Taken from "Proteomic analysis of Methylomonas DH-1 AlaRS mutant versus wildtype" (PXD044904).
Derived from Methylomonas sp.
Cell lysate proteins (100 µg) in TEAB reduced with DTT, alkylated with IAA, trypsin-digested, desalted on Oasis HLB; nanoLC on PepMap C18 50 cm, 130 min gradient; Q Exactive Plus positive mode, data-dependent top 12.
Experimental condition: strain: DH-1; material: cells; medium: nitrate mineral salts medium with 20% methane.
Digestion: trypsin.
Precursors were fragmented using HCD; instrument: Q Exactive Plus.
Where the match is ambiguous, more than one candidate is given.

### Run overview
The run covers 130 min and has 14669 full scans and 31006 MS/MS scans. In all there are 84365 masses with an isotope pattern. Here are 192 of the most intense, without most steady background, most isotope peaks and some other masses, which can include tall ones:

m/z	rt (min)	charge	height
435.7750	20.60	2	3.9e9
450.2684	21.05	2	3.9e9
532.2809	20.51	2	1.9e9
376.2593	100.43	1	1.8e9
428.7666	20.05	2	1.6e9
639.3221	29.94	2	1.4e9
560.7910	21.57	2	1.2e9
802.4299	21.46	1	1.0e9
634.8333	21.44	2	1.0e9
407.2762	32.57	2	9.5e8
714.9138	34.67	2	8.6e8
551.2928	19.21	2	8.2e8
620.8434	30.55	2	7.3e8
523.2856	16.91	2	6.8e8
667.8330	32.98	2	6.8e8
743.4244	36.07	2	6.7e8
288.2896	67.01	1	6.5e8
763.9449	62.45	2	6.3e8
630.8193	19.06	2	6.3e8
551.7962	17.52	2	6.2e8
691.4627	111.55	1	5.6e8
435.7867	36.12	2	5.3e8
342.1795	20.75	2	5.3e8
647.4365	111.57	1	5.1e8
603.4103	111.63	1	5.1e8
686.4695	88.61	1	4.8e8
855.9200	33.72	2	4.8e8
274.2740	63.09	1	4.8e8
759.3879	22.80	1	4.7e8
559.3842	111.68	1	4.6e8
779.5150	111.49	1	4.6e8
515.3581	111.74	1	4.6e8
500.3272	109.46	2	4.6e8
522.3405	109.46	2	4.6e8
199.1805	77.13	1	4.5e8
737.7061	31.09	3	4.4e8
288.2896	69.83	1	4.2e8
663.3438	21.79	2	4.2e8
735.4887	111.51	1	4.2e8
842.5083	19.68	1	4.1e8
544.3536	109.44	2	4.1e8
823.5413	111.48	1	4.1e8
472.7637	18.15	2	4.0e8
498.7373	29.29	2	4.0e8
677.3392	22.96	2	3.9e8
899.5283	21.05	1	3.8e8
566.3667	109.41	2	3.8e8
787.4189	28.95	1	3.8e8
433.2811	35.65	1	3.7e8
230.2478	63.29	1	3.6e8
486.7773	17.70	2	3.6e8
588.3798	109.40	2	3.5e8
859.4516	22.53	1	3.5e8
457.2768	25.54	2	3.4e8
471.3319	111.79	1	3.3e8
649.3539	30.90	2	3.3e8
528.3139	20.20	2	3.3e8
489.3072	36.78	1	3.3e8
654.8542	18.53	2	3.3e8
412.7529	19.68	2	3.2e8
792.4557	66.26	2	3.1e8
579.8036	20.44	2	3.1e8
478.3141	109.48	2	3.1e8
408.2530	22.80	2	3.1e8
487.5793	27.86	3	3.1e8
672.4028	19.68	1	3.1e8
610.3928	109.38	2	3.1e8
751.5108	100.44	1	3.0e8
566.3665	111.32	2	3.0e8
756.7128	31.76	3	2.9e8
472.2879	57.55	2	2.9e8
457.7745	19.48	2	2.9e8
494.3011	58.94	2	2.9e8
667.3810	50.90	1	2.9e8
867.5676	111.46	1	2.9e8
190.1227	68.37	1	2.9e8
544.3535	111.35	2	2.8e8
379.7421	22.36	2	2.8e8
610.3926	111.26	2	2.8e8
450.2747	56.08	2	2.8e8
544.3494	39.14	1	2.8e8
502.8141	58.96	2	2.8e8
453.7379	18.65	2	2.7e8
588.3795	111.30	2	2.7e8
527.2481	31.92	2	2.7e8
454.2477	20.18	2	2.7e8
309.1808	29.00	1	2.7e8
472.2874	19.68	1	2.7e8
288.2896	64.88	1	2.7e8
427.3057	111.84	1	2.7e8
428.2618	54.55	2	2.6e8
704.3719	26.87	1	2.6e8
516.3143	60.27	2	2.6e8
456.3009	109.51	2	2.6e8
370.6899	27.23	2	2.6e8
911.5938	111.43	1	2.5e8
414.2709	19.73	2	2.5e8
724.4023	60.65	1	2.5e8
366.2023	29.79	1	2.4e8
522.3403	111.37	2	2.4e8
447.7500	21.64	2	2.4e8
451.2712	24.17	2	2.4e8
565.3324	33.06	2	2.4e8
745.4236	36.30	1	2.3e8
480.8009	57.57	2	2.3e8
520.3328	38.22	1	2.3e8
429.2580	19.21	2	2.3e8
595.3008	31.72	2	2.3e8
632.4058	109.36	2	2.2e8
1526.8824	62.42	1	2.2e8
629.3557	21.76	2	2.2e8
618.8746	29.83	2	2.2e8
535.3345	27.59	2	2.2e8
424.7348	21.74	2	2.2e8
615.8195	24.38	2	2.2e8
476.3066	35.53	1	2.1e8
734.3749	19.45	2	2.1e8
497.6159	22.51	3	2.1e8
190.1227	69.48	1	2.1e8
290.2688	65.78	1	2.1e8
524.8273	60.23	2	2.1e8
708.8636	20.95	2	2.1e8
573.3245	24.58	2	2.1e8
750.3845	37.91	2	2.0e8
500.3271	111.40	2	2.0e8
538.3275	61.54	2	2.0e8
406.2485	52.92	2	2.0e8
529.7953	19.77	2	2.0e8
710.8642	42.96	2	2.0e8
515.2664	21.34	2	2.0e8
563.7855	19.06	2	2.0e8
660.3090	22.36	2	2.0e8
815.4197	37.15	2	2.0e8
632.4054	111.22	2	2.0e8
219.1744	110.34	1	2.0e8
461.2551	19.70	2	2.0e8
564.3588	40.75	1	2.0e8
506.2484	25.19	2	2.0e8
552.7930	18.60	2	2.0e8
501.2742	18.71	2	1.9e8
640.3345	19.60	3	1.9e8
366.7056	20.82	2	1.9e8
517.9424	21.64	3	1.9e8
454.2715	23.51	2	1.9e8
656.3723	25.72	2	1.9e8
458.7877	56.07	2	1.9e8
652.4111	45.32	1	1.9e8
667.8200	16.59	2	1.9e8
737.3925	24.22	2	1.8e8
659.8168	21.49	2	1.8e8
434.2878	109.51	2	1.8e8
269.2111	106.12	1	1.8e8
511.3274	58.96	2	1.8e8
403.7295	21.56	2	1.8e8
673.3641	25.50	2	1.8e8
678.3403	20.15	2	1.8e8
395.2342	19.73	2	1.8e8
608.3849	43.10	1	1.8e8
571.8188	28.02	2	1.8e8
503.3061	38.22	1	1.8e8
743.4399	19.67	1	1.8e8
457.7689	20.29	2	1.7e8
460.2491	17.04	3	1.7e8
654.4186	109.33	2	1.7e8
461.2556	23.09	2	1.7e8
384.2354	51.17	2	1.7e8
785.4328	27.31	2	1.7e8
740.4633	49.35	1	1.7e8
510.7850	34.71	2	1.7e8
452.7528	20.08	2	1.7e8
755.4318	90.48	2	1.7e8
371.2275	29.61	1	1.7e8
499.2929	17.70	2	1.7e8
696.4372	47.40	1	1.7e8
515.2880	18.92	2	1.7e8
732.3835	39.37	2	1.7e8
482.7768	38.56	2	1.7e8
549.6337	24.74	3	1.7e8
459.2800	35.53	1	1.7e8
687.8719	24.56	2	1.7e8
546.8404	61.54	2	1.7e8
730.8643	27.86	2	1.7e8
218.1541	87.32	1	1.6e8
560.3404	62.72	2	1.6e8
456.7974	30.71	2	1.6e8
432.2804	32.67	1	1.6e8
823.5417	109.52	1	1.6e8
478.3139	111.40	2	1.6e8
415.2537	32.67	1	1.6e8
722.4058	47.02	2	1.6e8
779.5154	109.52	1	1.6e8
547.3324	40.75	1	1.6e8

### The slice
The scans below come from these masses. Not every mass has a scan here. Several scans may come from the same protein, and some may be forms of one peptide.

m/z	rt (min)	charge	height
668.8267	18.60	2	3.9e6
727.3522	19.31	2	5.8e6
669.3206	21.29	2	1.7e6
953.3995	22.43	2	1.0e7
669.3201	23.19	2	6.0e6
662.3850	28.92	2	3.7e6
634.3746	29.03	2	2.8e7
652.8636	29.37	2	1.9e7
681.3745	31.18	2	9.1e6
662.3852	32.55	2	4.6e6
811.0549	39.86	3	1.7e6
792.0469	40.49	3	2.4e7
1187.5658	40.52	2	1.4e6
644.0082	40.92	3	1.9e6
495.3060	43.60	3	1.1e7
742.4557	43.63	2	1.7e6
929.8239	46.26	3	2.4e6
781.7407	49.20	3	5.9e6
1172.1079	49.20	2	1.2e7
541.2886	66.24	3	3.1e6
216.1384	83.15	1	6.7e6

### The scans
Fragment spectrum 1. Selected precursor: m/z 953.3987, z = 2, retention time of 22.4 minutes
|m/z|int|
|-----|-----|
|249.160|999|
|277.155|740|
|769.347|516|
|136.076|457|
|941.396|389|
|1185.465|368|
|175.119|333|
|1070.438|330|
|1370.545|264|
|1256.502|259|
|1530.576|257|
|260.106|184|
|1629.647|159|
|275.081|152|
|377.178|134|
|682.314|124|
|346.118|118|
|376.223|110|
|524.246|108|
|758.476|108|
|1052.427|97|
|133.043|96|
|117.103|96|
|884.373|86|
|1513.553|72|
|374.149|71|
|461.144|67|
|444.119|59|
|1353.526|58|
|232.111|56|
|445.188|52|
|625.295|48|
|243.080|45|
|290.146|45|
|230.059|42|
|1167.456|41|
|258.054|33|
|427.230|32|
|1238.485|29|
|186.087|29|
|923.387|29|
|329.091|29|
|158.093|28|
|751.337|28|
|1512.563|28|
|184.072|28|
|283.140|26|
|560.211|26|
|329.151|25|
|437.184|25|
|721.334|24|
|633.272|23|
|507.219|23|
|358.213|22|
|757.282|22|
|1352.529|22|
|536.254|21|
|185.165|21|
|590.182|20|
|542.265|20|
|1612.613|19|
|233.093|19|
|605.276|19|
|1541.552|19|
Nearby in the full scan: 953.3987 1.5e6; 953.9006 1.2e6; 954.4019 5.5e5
Possible peptides:
1. YIVC[Carbamidomethyl]NADEGDSGTFSDR - very strong, 99%
From: NADH-quinone oxidoreductase subunit F (A1507_10655, A0A177NKZ2, Methylomonas koyamae)
Peak labels:
m/z 249.160: a2
m/z 277.155: b2
m/z 769.347: y7
m/z 136.076: Imm-Y
m/z 941.396: y9
m/z 1185.465: y11
m/z 175.119: y1
m/z 1070.438: y10
m/z 1370.545: y13
m/z 1256.502: y12
m/z 1530.576: y14
m/z 260.106: int VC[Carbamidomethyl]
m/z 1629.647: y15
m/z 275.081: int C[Carbamidomethyl]N
m/z 377.178: y3
m/z 682.314: y6
m/z 346.118: int C[Carbamidomethyl]NA
m/z 376.223: b3
m/z 524.246: y4
m/z 1052.427: y10-18
m/z 133.043: Imm-C(cam)
m/z 884.373: y8
m/z 1513.553: y14-17
m/z 374.149: int VC[Carbamidomethyl]N
m/z 461.144: int C[Carbamidomethyl]NAD
m/z 1353.526: y13-17
m/z 232.111: int VC[Carbamidomethyl]-28
m/z 445.188: int VC[Carbamidomethyl]NA
m/z 625.295: y5
m/z 290.146: y2
m/z 1167.456: y11-18
m/z 1238.485: y12-18
m/z 186.087: int NA
m/z 923.387: y9-18
m/z 158.093: y1-17
m/z 751.337: y7-18
m/z 1512.563: y14-18
m/z 721.334: b6
m/z 633.272: b5-17
m/z 507.219: y4-17
m/z 358.213: b3-18
m/z 757.282: y14-17^2+
m/z 1352.529: y13-18
m/z 536.254: b4
m/z 1612.613: y15-17

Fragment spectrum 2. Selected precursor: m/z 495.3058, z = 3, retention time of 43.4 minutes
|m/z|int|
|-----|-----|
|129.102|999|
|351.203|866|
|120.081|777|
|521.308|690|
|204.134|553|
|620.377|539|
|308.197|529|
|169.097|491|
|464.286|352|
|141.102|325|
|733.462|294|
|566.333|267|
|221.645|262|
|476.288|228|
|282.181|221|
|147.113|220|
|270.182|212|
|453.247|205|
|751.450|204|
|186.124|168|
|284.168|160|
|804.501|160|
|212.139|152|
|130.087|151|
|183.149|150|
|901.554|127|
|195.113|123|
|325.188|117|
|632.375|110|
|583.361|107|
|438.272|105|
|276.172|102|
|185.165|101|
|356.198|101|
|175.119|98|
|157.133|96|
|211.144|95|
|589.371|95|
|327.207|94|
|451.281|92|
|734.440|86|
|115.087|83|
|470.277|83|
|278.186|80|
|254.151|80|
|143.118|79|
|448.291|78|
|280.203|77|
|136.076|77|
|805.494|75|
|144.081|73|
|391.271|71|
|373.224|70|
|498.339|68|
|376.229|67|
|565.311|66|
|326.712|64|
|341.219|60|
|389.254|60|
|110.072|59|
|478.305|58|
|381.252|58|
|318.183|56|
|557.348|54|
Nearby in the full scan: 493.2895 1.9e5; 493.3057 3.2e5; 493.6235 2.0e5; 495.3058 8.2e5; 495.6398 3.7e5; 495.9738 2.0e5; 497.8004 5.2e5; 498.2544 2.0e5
Possible peptides:
1. FKPPLPAIVGLFGK - very strong, 99%
From: a variant or close relative of NADH-quinone oxidoreductase subunit F (A1507_10655, A0A177NKZ2, Methylomonas koyamae)
Peak labels:
m/z 129.102: y1-18
m/z 351.203: y3
m/z 120.081: Imm-F
m/z 521.308: y5
m/z 204.134: y2
m/z 620.377: y6
m/z 308.197: int PPL
m/z 169.097: int PA
m/z 464.286: y4
m/z 141.102: int PA-28
m/z 733.462: y7
m/z 566.333: b5-17
m/z 476.288: int PPLPA
m/z 282.181: int LPA
m/z 147.113: y1
m/z 270.182: int IVG
m/z 453.247: b4-17
m/z 751.450: b7
m/z 186.124: y2-18
m/z 804.501: y8
m/z 130.087: y1-17
m/z 183.149: int PL-28
m/z 901.554: y9
m/z 195.113: int PP
m/z 632.375: b12-17^2+
m/z 583.361: b5
m/z 438.272: int PAIVG
m/z 276.172: b2
m/z 356.198: b3-17
m/z 211.144: int PL
m/z 589.371: int PPLPAI
m/z 451.281: y9^2+
m/z 470.277: b4
m/z 373.224: b3
m/z 376.229: b7^2+
m/z 341.219: int AIVG
m/z 381.252: int PAIV
m/z 318.183: int GLF

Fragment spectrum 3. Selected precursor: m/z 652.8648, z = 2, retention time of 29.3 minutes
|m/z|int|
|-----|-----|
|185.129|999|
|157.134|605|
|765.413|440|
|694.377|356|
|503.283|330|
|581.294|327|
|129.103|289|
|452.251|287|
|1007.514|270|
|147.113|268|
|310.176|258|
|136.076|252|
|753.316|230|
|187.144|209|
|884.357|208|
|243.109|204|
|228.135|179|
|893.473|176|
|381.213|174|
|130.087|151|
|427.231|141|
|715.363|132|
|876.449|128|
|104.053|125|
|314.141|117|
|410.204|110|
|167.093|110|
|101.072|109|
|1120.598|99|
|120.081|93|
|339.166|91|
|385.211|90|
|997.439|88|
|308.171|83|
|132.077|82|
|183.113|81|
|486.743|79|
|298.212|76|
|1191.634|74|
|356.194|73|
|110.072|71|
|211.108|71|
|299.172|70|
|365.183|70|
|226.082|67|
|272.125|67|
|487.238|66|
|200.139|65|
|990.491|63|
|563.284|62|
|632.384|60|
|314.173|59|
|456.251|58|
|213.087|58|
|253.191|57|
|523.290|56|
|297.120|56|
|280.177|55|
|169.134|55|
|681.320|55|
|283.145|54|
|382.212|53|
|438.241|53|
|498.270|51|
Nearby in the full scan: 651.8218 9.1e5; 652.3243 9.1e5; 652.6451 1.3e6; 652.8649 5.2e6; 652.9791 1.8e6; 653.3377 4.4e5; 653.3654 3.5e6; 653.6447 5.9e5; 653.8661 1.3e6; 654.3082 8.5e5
Possible peptides:
1. IALNQAIEAAYK - very strong, 99%
From: a variant or close relative of NADH-quinone oxidoreductase subunit F (A1507_10655, A0A177NKZ2, Methylomonas koyamae)
Peak labels:
m/z 185.129: b2
m/z 157.134: a2
m/z 765.413: y7
m/z 694.377: y6
m/z 581.294: y5
m/z 129.103: y1-18
m/z 452.251: y4
m/z 1007.514: y9
m/z 147.113: y1
m/z 310.176: y2
m/z 136.076: Imm-Y
m/z 243.109: int NQ
m/z 228.135: int LN
m/z 893.473: y8
m/z 381.213: y3
m/z 130.087: y1-17
m/z 427.231: int ALNQ
m/z 876.449: y8-17
m/z 101.072: Imm-Q
m/z 1120.598: y10
m/z 385.211: int AIEA
m/z 298.212: b3
m/z 1191.634: y11
m/z 356.194: int LNQ
m/z 299.172: int ALN
m/z 272.125: int EAA
m/z 200.139: int LN-28
m/z 990.491: y9-17
m/z 563.284: y5-18
m/z 314.173: int AIE
m/z 523.290: b5-17

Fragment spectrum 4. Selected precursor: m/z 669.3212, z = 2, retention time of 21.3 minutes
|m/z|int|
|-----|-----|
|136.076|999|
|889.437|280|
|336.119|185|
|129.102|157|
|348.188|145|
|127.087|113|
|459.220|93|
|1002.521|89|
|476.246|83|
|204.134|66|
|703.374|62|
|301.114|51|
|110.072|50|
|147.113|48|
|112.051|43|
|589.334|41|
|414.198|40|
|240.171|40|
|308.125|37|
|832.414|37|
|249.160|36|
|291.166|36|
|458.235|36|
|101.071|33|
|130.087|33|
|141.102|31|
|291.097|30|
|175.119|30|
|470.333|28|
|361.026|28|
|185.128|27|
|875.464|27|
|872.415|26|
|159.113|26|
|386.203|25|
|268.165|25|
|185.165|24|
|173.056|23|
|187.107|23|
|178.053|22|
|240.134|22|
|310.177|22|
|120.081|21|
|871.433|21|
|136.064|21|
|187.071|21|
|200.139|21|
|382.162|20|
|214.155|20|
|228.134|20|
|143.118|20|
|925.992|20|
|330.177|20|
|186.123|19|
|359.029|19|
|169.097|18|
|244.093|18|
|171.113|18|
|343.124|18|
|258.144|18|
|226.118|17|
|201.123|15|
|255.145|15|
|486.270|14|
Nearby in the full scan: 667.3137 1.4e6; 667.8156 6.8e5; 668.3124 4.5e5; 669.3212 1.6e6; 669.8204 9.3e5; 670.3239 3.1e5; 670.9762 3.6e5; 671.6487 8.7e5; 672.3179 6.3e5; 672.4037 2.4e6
Possible peptides:
1. N[Deamidated]GYLGENIQGSGK - very strong, 98%
From: NADH-quinone oxidoreductase subunit F (A1507_10655, A0A177NKZ2, Methylomonas koyamae)
Peak labels:
m/z 136.076: Imm-Y
m/z 889.437: y9
m/z 336.119: b3
m/z 129.102: y1-18
m/z 348.188: y4
m/z 459.220: y5-17
m/z 1002.521: y10
m/z 476.246: y5
m/z 204.134: y2
m/z 703.374: y7
m/z 301.114: int GEN
m/z 147.113: y1
m/z 589.334: y6
m/z 414.198: int LGEN
m/z 308.125: a3
m/z 832.414: y8
m/z 291.166: y3
m/z 458.235: y5-18
m/z 101.071: Imm-Q
m/z 130.087: y1-17
m/z 872.415: y9-17
m/z 386.203: int IQGS
m/z 173.056: b2
m/z 187.107: y2-17
m/z 871.433: y9-18
m/z 187.071: int GE
m/z 200.139: int NI-28
m/z 228.134: int NI
m/z 143.118: int LG-28
m/z 330.177: y4-18
m/z 186.123: y2-18
m/z 244.093: int EN
m/z 171.113: int LG

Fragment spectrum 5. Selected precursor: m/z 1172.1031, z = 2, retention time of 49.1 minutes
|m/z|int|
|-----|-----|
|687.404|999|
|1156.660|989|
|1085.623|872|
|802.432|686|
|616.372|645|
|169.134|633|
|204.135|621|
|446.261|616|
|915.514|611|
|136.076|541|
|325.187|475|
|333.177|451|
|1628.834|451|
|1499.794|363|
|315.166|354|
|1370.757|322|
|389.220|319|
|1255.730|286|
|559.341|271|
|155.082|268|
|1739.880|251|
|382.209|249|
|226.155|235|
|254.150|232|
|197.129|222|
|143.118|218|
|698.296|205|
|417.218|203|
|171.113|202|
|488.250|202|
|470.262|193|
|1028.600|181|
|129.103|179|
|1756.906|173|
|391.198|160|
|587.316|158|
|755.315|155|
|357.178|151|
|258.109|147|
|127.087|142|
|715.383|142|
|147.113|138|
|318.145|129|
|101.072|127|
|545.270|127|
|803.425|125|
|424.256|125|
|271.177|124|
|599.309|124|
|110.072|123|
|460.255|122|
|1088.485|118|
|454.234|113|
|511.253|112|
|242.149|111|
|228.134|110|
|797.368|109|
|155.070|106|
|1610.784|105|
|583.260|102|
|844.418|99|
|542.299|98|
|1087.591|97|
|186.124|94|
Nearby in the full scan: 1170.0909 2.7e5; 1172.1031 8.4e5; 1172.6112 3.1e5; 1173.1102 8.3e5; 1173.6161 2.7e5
Possible peptides:
1. VAYGPVQEEDVAGLLDAGLLEGK - very strong, 99%
From: NADH-quinone oxidoreductase subunit F (A1507_10655, A0A177NKZ2, Methylomonas koyamae)
Peak labels:
m/z 687.404: y7
m/z 1156.660: y12
m/z 1085.623: y11
m/z 802.432: y8
m/z 616.372: y6
m/z 169.134: int PV-28
m/z 204.135: y2
m/z 446.261: y4
m/z 915.514: y9
m/z 136.076: Imm-Y
m/z 325.187: int PVQ
m/z 333.177: y3
m/z 1628.834: y16
m/z 1499.794: y15
m/z 315.166: y3-18
m/z 1370.757: y14
m/z 1255.730: y13
m/z 559.341: y5
m/z 155.082: int GP
m/z 1739.880: y17-17
m/z 382.209: int GPVQ
m/z 254.150: int GPV
m/z 197.129: int PV
m/z 143.118: a2
m/z 698.296: int PVQEED
m/z 171.113: b2
m/z 488.250: b5
m/z 1028.600: y10
m/z 129.103: y1-18
m/z 1756.906: y17
m/z 391.198: b4
m/z 587.316: b6
m/z 357.178: int VQE
m/z 258.109: int QE
m/z 127.087: int GP-28
m/z 715.383: b7
m/z 147.113: y1
m/z 318.145: int YGP
m/z 101.072: Imm-Q
m/z 460.255: a5
m/z 1088.485: b10
m/z 454.234: int PVQE
m/z 242.149: int AGL
m/z 228.134: int VQ
m/z 844.418: b8
m/z 186.124: y2-18

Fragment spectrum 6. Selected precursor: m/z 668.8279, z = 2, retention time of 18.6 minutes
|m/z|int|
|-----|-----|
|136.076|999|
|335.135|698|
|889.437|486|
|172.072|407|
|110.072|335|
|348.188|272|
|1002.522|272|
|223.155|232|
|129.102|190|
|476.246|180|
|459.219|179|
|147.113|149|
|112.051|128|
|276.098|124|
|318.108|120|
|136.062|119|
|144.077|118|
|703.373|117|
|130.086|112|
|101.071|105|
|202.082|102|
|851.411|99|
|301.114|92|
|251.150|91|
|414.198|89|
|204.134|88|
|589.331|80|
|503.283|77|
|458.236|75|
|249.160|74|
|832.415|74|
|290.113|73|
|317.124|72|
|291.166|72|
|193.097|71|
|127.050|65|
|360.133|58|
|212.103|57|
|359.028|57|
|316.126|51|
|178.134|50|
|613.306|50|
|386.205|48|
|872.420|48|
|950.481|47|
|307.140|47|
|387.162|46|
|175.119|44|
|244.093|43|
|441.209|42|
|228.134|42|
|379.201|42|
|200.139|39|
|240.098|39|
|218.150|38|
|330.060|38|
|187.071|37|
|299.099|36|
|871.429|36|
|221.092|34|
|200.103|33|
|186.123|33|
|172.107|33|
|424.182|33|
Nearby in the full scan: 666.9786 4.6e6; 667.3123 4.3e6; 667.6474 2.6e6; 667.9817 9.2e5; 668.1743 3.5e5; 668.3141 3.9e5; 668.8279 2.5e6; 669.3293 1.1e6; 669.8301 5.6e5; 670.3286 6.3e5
Compared with scan 4, this peptide measures about 0.99 Da lighter. The peaks in common include scan 4's y3, y4, y5, y6, y7, y8, y9 and y10. Shifted by that mass: that scan's b2 to 172.072, b3 to 335.135.
Possible peptides:
1. NGYLGENIQGSGK - very strong, 99%
From: NADH-quinone oxidoreductase subunit F (A1507_10655, A0A177NKZ2, Methylomonas koyamae)
Peak labels:
m/z 136.076: Imm-Y
m/z 335.135: b3
m/z 889.437: y9
m/z 172.072: b2
m/z 348.188: y4
m/z 1002.522: y10
m/z 129.102: y1-18
m/z 476.246: y5
m/z 459.219: y5-17
m/z 147.113: y1
m/z 318.108: b3-17
m/z 144.077: a2
m/z 703.373: y7
m/z 130.086: y1-17
m/z 101.071: Imm-Q
m/z 202.082: int GSG
m/z 301.114: int GEN
m/z 414.198: int LGEN
m/z 204.134: y2
m/z 589.331: y6
m/z 458.236: y5-18
m/z 832.415: y8
m/z 317.124: b3-18
m/z 291.166: y3
m/z 193.097: int GY-28
m/z 386.205: int IQGS
m/z 307.140: a3
m/z 244.093: int EN
m/z 228.134: int NI
m/z 200.139: int NI-28
m/z 187.071: int GE
m/z 871.429: y9-18
m/z 221.092: int GY
m/z 186.123: y2-18

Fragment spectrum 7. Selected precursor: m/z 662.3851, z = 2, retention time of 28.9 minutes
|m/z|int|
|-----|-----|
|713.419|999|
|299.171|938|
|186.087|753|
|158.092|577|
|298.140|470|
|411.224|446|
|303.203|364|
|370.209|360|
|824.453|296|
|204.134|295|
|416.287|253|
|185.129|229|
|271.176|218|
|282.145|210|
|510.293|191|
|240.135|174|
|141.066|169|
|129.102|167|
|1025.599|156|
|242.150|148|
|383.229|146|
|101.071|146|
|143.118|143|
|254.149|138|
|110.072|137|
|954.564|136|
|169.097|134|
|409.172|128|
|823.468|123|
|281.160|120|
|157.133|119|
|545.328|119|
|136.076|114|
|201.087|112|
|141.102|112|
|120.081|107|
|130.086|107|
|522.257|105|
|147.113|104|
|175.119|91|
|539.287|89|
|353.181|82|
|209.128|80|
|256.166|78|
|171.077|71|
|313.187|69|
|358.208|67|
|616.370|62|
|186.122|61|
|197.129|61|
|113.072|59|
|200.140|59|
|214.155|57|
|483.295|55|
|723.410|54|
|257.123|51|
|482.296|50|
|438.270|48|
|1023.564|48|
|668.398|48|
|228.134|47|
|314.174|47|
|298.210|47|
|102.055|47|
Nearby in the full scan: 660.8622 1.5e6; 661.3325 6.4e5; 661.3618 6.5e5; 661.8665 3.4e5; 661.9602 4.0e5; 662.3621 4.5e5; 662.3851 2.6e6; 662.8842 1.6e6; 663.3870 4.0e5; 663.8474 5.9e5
Possible peptides: not identified

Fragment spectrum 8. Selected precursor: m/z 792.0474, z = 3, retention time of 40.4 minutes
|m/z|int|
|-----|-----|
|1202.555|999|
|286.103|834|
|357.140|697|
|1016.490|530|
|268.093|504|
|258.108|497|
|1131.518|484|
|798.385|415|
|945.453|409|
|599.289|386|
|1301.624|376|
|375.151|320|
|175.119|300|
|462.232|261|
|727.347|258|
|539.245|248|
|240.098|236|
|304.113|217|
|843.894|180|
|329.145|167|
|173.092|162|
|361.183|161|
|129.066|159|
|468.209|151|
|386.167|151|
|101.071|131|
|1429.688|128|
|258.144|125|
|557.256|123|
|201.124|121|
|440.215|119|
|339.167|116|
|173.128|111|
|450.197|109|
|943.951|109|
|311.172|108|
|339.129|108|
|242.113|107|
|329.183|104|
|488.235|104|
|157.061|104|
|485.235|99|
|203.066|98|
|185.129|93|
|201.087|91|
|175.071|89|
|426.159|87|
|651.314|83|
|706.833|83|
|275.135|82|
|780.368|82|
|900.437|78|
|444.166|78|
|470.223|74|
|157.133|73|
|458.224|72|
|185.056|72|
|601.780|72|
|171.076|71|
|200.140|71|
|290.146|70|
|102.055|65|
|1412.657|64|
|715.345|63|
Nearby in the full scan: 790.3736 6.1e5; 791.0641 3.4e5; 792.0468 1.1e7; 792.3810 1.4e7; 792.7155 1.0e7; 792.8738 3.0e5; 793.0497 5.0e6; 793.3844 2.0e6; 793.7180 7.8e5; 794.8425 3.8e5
Possible peptides:
1. DSTALSLGAEQVADAFAQHTADR - very strong, 99%
From: NADH-quinone oxidoreductase subunit F (A1507_10655, A0A177NKZ2, Methylomonas koyamae)
Peak labels:
m/z 1202.555: y11
m/z 286.103: b3-18
m/z 357.140: b4-18
m/z 1016.490: y9
m/z 258.108: int EQ
m/z 1131.518: y10
m/z 798.385: y7
m/z 945.453: b10
m/z 599.289: y5
m/z 1301.624: y12
m/z 375.151: b4
m/z 175.119: y1
m/z 462.232: y4
m/z 727.347: y6
m/z 240.098: int EQ-18
m/z 304.113: b3
m/z 843.894: y16^2+
m/z 329.145: int AEQ
m/z 173.092: int TA
m/z 361.183: y3
m/z 129.066: int GA
m/z 386.167: int GAEQ
m/z 101.071: Imm-Q
m/z 1429.688: b15
m/z 258.144: int SLG
m/z 557.256: b6-18
m/z 201.124: int LS
m/z 173.128: int LS-28
m/z 943.951: y18^2+
m/z 329.183: int SLGA
m/z 488.235: b5
m/z 203.066: b2
m/z 185.129: int AL
m/z 201.087: int AE
m/z 175.071: a2
m/z 651.314: y12^2+
m/z 706.833: y13-17^2+
m/z 780.368: y7-18
m/z 900.437: y17^2+
m/z 470.223: b5-18
m/z 157.133: int AL-28
m/z 185.056: b2-18
m/z 601.780: y11^2+
m/z 290.146: y2
m/z 102.055: Imm-E
m/z 1412.657: b15-17
m/z 715.345: y13^2+

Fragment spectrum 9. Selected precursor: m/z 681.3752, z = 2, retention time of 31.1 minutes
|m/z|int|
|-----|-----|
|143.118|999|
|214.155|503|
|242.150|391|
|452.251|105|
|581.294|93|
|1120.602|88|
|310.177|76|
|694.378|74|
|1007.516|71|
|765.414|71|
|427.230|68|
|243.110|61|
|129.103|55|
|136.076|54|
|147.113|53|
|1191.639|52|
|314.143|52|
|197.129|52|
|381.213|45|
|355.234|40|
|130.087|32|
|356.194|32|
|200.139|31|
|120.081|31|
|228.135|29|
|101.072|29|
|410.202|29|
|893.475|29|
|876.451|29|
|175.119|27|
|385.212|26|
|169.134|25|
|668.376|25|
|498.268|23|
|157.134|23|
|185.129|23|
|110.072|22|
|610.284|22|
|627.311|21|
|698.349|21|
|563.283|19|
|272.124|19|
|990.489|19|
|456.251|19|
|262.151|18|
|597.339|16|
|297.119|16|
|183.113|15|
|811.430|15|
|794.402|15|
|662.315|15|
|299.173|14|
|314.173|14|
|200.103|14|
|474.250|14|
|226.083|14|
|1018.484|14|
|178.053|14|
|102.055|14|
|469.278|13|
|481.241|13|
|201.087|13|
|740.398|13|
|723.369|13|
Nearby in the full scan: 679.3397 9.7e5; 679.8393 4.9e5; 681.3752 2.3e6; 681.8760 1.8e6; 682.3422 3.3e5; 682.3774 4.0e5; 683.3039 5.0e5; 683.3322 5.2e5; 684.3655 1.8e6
Against scan 3, this peptide measures about 57.02 Da heavier. The peaks in common include that scan's y4, y5, y6, y7, y8, y9, y10 and y11. Shifted by that mass: scan 3's b2 to 242.150, b3 to 355.234.
Possible peptides:
1. [Carbamidomethyl]-IALNQAIEAAYK - strong, 90%
From: a variant or close relative of NADH-quinone oxidoreductase subunit F (A1507_10655, A0A177NKZ2, Methylomonas koyamae)
Peak labels:
m/z 143.118: a1
m/z 214.155: a2
m/z 242.150: b2
m/z 452.251: y4
m/z 581.294: y5
m/z 1120.602: y10
m/z 310.177: y2
m/z 694.378: y6
m/z 1007.516: y9
m/z 765.414: y7
m/z 427.230: int ALNQ
m/z 243.110: int NQ
m/z 129.103: y1-18
m/z 136.076: Imm-Y
m/z 147.113: y1
m/z 1191.639: y11
m/z 381.213: y3
m/z 355.234: b3
m/z 130.087: y1-17
m/z 356.194: int LNQ
m/z 200.139: int LN-28
m/z 228.135: int LN
m/z 101.072: Imm-Q
m/z 893.475: y8
m/z 876.451: y8-17
m/z 385.212: int AIEA
m/z 668.376: b6
m/z 157.134: int AL-28
m/z 185.129: int AL
m/z 563.283: y5-18
m/z 272.124: int EAA
m/z 990.489: y9-17
m/z 597.339: b5
m/z 299.173: int ALN
m/z 314.173: int AIE
m/z 200.103: int QA
m/z 102.055: Imm-E
m/z 469.278: b4
m/z 201.087: int EA

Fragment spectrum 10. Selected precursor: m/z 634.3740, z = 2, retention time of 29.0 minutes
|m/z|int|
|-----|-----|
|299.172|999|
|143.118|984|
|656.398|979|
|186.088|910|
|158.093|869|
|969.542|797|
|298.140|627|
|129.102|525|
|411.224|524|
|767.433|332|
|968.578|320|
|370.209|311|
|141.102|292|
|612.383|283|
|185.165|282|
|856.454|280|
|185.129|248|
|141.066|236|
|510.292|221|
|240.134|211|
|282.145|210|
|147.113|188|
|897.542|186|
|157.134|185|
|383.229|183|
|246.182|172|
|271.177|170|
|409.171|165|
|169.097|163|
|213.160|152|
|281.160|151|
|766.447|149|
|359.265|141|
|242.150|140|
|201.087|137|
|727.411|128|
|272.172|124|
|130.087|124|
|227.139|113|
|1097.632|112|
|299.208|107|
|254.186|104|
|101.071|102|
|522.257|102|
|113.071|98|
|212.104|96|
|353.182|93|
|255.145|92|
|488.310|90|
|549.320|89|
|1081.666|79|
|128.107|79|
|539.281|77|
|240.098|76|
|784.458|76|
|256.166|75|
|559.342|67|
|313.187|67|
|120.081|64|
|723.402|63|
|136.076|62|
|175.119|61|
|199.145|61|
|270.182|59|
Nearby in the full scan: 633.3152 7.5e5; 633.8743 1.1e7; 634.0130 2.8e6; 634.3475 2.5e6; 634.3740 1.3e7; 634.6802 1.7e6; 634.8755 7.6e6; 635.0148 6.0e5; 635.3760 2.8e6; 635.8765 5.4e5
Possible peptides:
1. NALALQPAEIVK via the M+1 peak - very strong, 99%
From: a variant or close relative of NADH-quinone oxidoreductase subunit F (A1507_10655, A0A177NKZ2, Methylomonas koyamae)
Peak labels:
m/z 299.172: b3
m/z 656.398: y6
m/z 186.088: b2
m/z 158.093: a2
m/z 298.140: int PAE
m/z 129.102: y1-18
m/z 411.224: int PAEI
m/z 767.433: y7-17
m/z 968.578: y9
m/z 370.209: b4
m/z 141.102: int PA-28
m/z 185.165: int IV-28
m/z 185.129: int AL
m/z 510.292: int PAEIV
m/z 282.145: b3-17
m/z 147.113: y1
m/z 897.542: y8
m/z 157.134: int AL-28
m/z 246.182: y2
m/z 271.177: a3
m/z 169.097: int PA
m/z 213.160: int IV
m/z 281.160: b3-18
m/z 766.447: y7-18
m/z 359.265: y3
m/z 242.150: int LQ
m/z 201.087: int AE
m/z 130.087: y1-17
m/z 101.071: Imm-Q
m/z 353.182: b4-17
m/z 488.310: y4
m/z 1081.666: y10
m/z 784.458: y7
m/z 256.166: int ALA
m/z 559.342: y5
m/z 313.187: int ALQ

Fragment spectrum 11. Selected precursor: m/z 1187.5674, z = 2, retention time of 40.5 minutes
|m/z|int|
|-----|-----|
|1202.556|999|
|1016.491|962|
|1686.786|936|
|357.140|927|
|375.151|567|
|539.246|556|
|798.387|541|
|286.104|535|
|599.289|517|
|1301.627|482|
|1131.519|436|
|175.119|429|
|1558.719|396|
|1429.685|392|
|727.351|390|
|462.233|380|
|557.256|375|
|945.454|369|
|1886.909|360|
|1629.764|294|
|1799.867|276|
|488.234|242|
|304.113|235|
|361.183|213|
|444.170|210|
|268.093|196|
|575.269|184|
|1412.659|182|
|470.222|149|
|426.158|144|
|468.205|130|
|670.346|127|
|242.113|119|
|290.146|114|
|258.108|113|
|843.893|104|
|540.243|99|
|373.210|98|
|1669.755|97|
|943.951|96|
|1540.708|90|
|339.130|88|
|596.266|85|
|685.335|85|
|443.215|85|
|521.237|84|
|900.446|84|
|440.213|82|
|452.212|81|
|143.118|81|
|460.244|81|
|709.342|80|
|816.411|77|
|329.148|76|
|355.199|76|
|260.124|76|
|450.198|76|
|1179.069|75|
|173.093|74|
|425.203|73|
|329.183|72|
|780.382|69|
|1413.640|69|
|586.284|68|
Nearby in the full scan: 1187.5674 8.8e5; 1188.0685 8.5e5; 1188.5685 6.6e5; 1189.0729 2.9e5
The same neutral mass as scan 8, at another charge and at about the same time. Recurring here: that scan's y7, y9, y10, y11, y12, y16^2+, y17^2+ and y18^2+.
Possible peptides:
1. DSTALSLGAEQVADAFAQHTADR - very strong, 99%
From: NADH-quinone oxidoreductase subunit F (A1507_10655, A0A177NKZ2, Methylomonas koyamae)
Peak labels:
m/z 1202.556: y11
m/z 1016.491: y9
m/z 1686.786: y16
m/z 357.140: b4-18
m/z 375.151: b4
m/z 798.387: y7
m/z 286.104: b3-18
m/z 599.289: y5
m/z 1301.627: y12
m/z 1131.519: y10
m/z 175.119: y1
m/z 1558.719: y14
m/z 1429.685: b15
m/z 727.351: y6
m/z 462.233: y4
m/z 557.256: b6-18
m/z 945.454: b10
m/z 1886.909: y18
m/z 1629.764: y15
m/z 1799.867: y17
m/z 488.234: b5
m/z 304.113: b3
m/z 361.183: y3
m/z 575.269: b6
m/z 1412.659: b15-17
m/z 470.222: b5-18
m/z 670.346: b7-18
m/z 242.113: int STA-18
m/z 290.146: y2
m/z 258.108: int EQ
m/z 843.893: y16^2+
m/z 373.210: int STAL
m/z 1669.755: y16-17
m/z 943.951: y18^2+
m/z 1540.708: y14-18
m/z 900.446: y17^2+
m/z 460.244: a5
m/z 709.342: y6-18
m/z 816.411: b9
m/z 329.148: int AEQ
m/z 260.124: int STA
m/z 1179.069: precursor-17^2+
m/z 173.093: int TA
m/z 329.183: int SLGA
m/z 780.382: y7-18

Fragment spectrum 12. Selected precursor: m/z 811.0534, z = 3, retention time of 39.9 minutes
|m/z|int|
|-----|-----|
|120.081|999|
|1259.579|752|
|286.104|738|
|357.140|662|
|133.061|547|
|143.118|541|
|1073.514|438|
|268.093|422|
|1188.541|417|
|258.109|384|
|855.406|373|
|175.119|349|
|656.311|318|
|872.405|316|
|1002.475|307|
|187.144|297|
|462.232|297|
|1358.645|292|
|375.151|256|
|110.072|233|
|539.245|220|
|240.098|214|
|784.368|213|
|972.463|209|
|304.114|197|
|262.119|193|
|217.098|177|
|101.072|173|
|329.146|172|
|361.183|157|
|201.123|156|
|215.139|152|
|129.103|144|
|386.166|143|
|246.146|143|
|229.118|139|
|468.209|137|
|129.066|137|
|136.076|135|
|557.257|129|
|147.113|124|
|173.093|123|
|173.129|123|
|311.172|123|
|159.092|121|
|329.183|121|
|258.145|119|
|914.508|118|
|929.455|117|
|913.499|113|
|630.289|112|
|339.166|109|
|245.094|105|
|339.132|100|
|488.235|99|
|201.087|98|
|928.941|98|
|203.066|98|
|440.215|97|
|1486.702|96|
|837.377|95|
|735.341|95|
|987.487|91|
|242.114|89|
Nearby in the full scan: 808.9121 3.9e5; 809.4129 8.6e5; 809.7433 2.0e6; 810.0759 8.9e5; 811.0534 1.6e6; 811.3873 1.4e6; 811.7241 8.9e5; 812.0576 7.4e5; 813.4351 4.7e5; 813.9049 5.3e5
Against scan 8, this peptide measures about 57.02 Da heavier. Shared peaks include that scan's b2, b3, b4, b5, y1, y3 and y4. Shifted by that mass: that scan's y5 to 656.311, y6 to 784.368, y7 to 855.406, y10 to 1188.541, y11 to 1259.579.
Possible peptides:
1. DSTALSLGAEQVADAFAQH[Carbamidomethyl]TADR - strong, 90%
From: NADH-quinone oxidoreductase subunit F (A1507_10655, A0A177NKZ2, Methylomonas koyamae)
Peak labels:
m/z 120.081: Imm-F
m/z 1259.579: y11
m/z 286.104: b3-18
m/z 357.140: b4-18
m/z 1073.514: b11
m/z 1188.541: y10
m/z 258.109: int EQ
m/z 855.406: y7
m/z 175.119: y1
m/z 656.311: y5
m/z 872.405: y16^2+
m/z 1002.475: y8
m/z 462.232: y4
m/z 1358.645: b14
m/z 375.151: b4
m/z 110.072: Imm-H
m/z 240.098: int EQ-18
m/z 784.368: y6
m/z 972.463: y18^2+
m/z 304.114: b3
m/z 101.072: Imm-Q
m/z 329.146: int AEQ
m/z 361.183: y3
m/z 201.123: int LS
m/z 386.166: int GAEQ
m/z 129.066: int GA
m/z 557.257: b6-18
m/z 173.093: int TA
m/z 173.129: int LS-28
m/z 329.183: int SLGA
m/z 258.145: int SLG
m/z 630.289: y11^2+
m/z 488.235: b5
m/z 201.087: int AE
m/z 928.941: y17^2+
m/z 203.066: b2
m/z 1486.702: y13
m/z 735.341: y13-17^2+

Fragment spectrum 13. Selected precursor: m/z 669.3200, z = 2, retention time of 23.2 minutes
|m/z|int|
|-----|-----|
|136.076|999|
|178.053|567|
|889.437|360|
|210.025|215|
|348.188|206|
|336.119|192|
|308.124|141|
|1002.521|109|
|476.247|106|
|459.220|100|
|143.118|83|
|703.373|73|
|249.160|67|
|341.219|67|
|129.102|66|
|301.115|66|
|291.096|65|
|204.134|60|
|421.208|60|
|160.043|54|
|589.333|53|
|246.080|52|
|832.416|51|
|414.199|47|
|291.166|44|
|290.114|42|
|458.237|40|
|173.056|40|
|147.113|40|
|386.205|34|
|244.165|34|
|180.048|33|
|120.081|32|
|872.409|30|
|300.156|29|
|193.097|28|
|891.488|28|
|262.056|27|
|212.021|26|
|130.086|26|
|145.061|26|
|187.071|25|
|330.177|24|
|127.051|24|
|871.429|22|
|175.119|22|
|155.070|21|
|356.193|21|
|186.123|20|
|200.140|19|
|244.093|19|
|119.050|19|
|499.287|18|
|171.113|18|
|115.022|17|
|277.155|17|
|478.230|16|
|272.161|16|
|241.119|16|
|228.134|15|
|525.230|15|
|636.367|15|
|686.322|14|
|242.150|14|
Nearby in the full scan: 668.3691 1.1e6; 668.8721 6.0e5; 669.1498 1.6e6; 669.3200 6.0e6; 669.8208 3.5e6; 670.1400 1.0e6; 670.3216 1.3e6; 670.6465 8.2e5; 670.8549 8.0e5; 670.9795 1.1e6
The same precursor as scan 4, but 2 min later. Shared peaks include that scan's y3, y4, y5, y6, y7, y8, y9 and y10.
Possible peptides:
1. N[Deamidated]GYLGENIQGSGK - very strong, 98%
From: NADH-quinone oxidoreductase subunit F (A1507_10655, A0A177NKZ2, Methylomonas koyamae)
Peak labels:
m/z 136.076: Imm-Y
m/z 889.437: y9
m/z 348.188: y4
m/z 336.119: b3
m/z 308.124: a3
m/z 1002.521: y10
m/z 476.247: y5
m/z 459.220: y5-17
m/z 143.118: int LG-28
m/z 703.373: y7
m/z 249.160: int YL-28
m/z 129.102: y1-18
m/z 301.115: int GEN
m/z 204.134: y2
m/z 589.333: y6
m/z 832.416: y8
m/z 414.199: int LGEN
m/z 291.166: y3
m/z 458.237: y5-18
m/z 173.056: b2
m/z 147.113: y1
m/z 386.205: int IQGS
m/z 872.409: y9-17
m/z 300.156: int LGE
m/z 130.086: y1-17
m/z 145.061: a2
m/z 187.071: int GE
m/z 330.177: y4-18
m/z 871.429: y9-18
m/z 356.193: int NIQ
m/z 186.123: y2-18
m/z 200.140: int NI-28
m/z 244.093: int EN
m/z 171.113: int LG
m/z 277.155: int YL
m/z 228.134: int NI
m/z 242.150: int IQ

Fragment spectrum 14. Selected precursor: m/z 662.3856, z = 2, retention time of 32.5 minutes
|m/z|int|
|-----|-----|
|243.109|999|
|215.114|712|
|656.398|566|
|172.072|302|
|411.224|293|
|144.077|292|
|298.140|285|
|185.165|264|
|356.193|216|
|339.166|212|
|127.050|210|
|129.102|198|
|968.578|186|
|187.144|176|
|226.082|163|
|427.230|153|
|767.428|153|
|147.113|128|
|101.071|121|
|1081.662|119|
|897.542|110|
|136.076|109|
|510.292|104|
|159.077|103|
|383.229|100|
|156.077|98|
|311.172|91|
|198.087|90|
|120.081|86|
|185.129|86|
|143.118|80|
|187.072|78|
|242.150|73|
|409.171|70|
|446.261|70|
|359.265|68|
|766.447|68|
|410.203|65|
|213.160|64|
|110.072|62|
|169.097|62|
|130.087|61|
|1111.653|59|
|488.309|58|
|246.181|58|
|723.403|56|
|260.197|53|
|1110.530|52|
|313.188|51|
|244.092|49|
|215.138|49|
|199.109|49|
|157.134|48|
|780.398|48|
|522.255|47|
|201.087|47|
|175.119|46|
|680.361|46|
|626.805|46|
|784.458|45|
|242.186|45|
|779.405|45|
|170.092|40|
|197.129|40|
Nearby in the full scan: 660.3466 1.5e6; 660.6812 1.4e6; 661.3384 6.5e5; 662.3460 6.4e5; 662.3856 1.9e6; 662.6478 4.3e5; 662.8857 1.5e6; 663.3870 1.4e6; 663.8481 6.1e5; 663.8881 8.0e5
Possible peptides:
1. [Carbamidomethyl]-NALALQPAEIVK - moderate, 80%
From: a variant or close relative of NADH-quinone oxidoreductase subunit F (A1507_10655, A0A177NKZ2, Methylomonas koyamae), if the peptide is right
Peak labels:
m/z 243.109: b2
m/z 215.114: a2
m/z 656.398: y6
m/z 172.072: b1
m/z 411.224: int PAEI
m/z 144.077: a1
m/z 298.140: int PAE
m/z 185.165: int IV-28
m/z 356.193: b3
m/z 339.166: b3-17
m/z 129.102: y1-18
m/z 968.578: y9
m/z 226.082: b2-17
m/z 427.230: b4
m/z 767.428: y7-17
m/z 147.113: y1
m/z 101.071: Imm-Q
m/z 1081.662: y10
m/z 897.542: y8
m/z 510.292: int PAEIV
m/z 185.129: int AL
m/z 242.150: int LQ
m/z 359.265: y3
m/z 766.447: y7-18
m/z 410.203: b4-17
m/z 213.160: int IV
m/z 169.097: int PA
m/z 130.087: y1-17
m/z 488.309: y4
m/z 246.181: y2
m/z 313.188: int ALQ
m/z 157.134: int AL-28
m/z 201.087: int AE
m/z 784.458: y7

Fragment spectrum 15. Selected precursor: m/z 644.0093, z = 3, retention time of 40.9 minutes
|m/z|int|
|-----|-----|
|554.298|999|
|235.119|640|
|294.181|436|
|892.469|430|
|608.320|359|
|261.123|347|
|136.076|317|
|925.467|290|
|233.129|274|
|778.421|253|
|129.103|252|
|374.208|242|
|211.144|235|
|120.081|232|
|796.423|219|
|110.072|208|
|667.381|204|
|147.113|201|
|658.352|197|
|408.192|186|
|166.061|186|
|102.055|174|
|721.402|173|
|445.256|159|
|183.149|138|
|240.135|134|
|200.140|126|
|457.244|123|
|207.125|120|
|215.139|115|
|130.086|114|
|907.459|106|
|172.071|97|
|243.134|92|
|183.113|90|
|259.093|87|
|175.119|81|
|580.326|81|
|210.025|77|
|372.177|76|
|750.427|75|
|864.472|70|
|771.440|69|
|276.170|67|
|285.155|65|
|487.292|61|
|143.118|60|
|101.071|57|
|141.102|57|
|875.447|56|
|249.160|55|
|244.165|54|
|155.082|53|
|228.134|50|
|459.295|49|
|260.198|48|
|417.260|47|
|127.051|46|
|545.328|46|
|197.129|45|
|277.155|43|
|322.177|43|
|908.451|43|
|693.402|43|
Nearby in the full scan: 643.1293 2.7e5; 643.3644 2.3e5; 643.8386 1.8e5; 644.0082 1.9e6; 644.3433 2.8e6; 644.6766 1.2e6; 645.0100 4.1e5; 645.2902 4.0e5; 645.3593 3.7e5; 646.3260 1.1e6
Possible peptides:
1. PHPLYLGNIEELPYFK - very strong, 99%
From: NADH-quinone oxidoreductase subunit F (A1507_10655, A0A177NKZ2, Methylomonas koyamae)
Peak labels:
m/z 554.298: y4
m/z 235.119: b2
m/z 294.181: y2
m/z 892.469: b8
m/z 608.320: b5
m/z 261.123: int PY
m/z 136.076: Imm-Y
m/z 925.467: y7
m/z 233.129: int PY-28
m/z 778.421: b7
m/z 129.103: y1-18
m/z 374.208: int PLY
m/z 211.144: int PL
m/z 120.081: Imm-F
m/z 796.423: y6
m/z 110.072: Imm-H
m/z 667.381: y5
m/z 147.113: y1
m/z 658.352: int PLYLGN
m/z 408.192: int PYF
m/z 102.055: Imm-E
m/z 721.402: b6
m/z 445.256: b4
m/z 183.149: int PL-28
m/z 200.140: int NI-28
m/z 457.244: y3
m/z 207.125: a2
m/z 215.139: int IE-28
m/z 130.086: y1-17
m/z 907.459: y7-18
m/z 172.071: int GN
m/z 243.134: int IE
m/z 259.093: int EE
m/z 580.326: a5
m/z 372.177: int IEE
m/z 750.427: a7
m/z 864.472: a8
m/z 276.170: y2-18
m/z 285.155: int LGN
m/z 487.292: int PLYL
m/z 875.447: b8-17
m/z 228.134: int NI
m/z 417.260: a4
m/z 277.155: y2-17

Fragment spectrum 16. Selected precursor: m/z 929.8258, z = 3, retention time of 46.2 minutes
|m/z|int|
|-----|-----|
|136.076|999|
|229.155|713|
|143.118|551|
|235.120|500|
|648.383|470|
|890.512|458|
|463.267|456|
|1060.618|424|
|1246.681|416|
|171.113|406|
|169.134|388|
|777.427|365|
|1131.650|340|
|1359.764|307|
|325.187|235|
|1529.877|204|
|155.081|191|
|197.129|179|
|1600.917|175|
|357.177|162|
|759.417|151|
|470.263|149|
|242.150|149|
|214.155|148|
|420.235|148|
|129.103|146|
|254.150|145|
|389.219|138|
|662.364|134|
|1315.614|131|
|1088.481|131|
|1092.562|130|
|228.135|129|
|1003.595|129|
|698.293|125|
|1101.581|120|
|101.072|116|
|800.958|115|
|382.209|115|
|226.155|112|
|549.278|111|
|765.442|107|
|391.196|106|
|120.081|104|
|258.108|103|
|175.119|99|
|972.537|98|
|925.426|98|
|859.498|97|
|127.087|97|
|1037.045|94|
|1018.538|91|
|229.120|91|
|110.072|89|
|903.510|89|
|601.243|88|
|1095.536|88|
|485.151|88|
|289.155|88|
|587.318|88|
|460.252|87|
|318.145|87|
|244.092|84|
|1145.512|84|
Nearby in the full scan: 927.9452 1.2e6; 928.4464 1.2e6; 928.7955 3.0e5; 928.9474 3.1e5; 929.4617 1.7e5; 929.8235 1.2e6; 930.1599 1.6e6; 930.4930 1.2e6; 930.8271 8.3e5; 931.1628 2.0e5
Compared with scan 5, the neutral mass is about 444.26 Da heavier. Recurring here: that scan's b2, b4, b6 and b10. Shifted by that mass: scan 5's y2 to 648.383 (y6 here), y3 to 777.427 (y7 here), y4 to 890.512 (y8 here), y5 to 1003.595 (y9 here), y6 to 1060.618 (y10 here).
Possible peptides:
1. VAYGPVQEEDVAGLLDAGLLEGKPHPL - very strong, 99%
From: NADH-quinone oxidoreductase subunit F (A1507_10655, A0A177NKZ2, Methylomonas koyamae)
Peak labels:
m/z 136.076: Imm-Y
m/z 229.155: y2
m/z 143.118: a2
m/z 235.120: int PH
m/z 648.383: y6
m/z 890.512: y8
m/z 463.267: y4
m/z 1060.618: y10
m/z 1246.681: y12
m/z 171.113: b2
m/z 169.134: int PV-28
m/z 777.427: y7
m/z 1131.650: y11
m/z 1359.764: y13
m/z 325.187: int PVQ
m/z 1529.877: y15
m/z 155.081: int GP
m/z 197.129: int PV
m/z 1600.917: y16
m/z 357.177: int VQE
m/z 759.417: y7-18
m/z 242.150: int AGL
m/z 420.235: int GKPH
m/z 254.150: int GPV
m/z 389.219: y7^2+
m/z 1315.614: b13
m/z 1088.481: b10
m/z 1092.562: y21-17^2+
m/z 228.135: int VQ
m/z 1003.595: y9
m/z 101.072: Imm-Q
m/z 800.958: y16^2+
m/z 382.209: int GPVQ
m/z 226.155: int KP
m/z 765.442: y15^2+
m/z 391.196: b4
m/z 258.108: int QE
m/z 127.087: int GP-28
m/z 1037.045: y20^2+
m/z 229.120: int LD
m/z 110.072: Imm-H
m/z 587.318: b6
m/z 318.145: int YGP
m/z 244.092: int DAG

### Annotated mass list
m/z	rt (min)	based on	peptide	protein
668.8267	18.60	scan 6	NGYLGENIQGSGK	NADH-quinone oxidoreductase subunit F (A0A177NKZ2)
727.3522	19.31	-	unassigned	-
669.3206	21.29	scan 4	N[Deamidated]GYLGENIQGSGK	NADH-quinone oxidoreductase subunit F (A0A177NKZ2)
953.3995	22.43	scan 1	YIVC[Carbamidomethyl]NADEGDSGTFSDR	NADH-quinone oxidoreductase subunit F (A0A177NKZ2)
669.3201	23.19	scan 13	N[Deamidated]GYLGENIQGSGK	NADH-quinone oxidoreductase subunit F (A0A177NKZ2)
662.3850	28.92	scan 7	unassigned	-
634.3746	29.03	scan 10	NALALQPAEIVK via the M+1 peak	a variant or close relative of NADH-quinone oxidoreductase subunit F (A0A177NKZ2)
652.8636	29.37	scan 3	IALNQAIEAAYK	a variant or close relative of NADH-quinone oxidoreductase subunit F (A0A177NKZ2)
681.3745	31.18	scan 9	[Carbamidomethyl]-IALNQAIEAAYK	a variant or close relative of NADH-quinone oxidoreductase subunit F (A0A177NKZ2)
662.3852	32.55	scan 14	[Carbamidomethyl]-NALALQPAEIVK (uncertain)	a variant or close relative of NADH-quinone oxidoreductase subunit F (A0A177NKZ2), if the peptide is right
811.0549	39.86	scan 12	DSTALSLGAEQVADAFAQH[Carbamidomethyl]TADR	NADH-quinone oxidoreductase subunit F (A0A177NKZ2)
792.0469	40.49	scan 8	DSTALSLGAEQVADAFAQHTADR	NADH-quinone oxidoreductase subunit F (A0A177NKZ2)
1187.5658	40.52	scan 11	DSTALSLGAEQVADAFAQHTADR	NADH-quinone oxidoreductase subunit F (A0A177NKZ2)
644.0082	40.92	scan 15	PHPLYLGNIEELPYFK	NADH-quinone oxidoreductase subunit F (A0A177NKZ2)
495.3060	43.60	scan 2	FKPPLPAIVGLFGK	a variant or close relative of NADH-quinone oxidoreductase subunit F (A0A177NKZ2)
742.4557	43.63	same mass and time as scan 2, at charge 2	FKPPLPAIVGLFGK	a variant or close relative of NADH-quinone oxidoreductase subunit F (A0A177NKZ2)
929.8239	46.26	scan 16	VAYGPVQEEDVAGLLDAGLLEGKPHPL	NADH-quinone oxidoreductase subunit F (A0A177NKZ2)
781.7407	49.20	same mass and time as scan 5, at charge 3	VAYGPVQEEDVAGLLDAGLLEGK	NADH-quinone oxidoreductase subunit F (A0A177NKZ2)
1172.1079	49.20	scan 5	VAYGPVQEEDVAGLLDAGLLEGK	NADH-quinone oxidoreductase subunit F (A0A177NKZ2)
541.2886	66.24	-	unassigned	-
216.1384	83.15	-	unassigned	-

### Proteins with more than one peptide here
- Scans 1, 2, 3, 4, 5, 6, 8, 9, 10, 11, 12, 13, 15 and 16: 9 peptides of NADH-quinone oxidoreductase subunit F (A1507_10655, A0A177NKZ2, Methylomonas koyamae) or of its close relatives. Scan 14 may belong here too.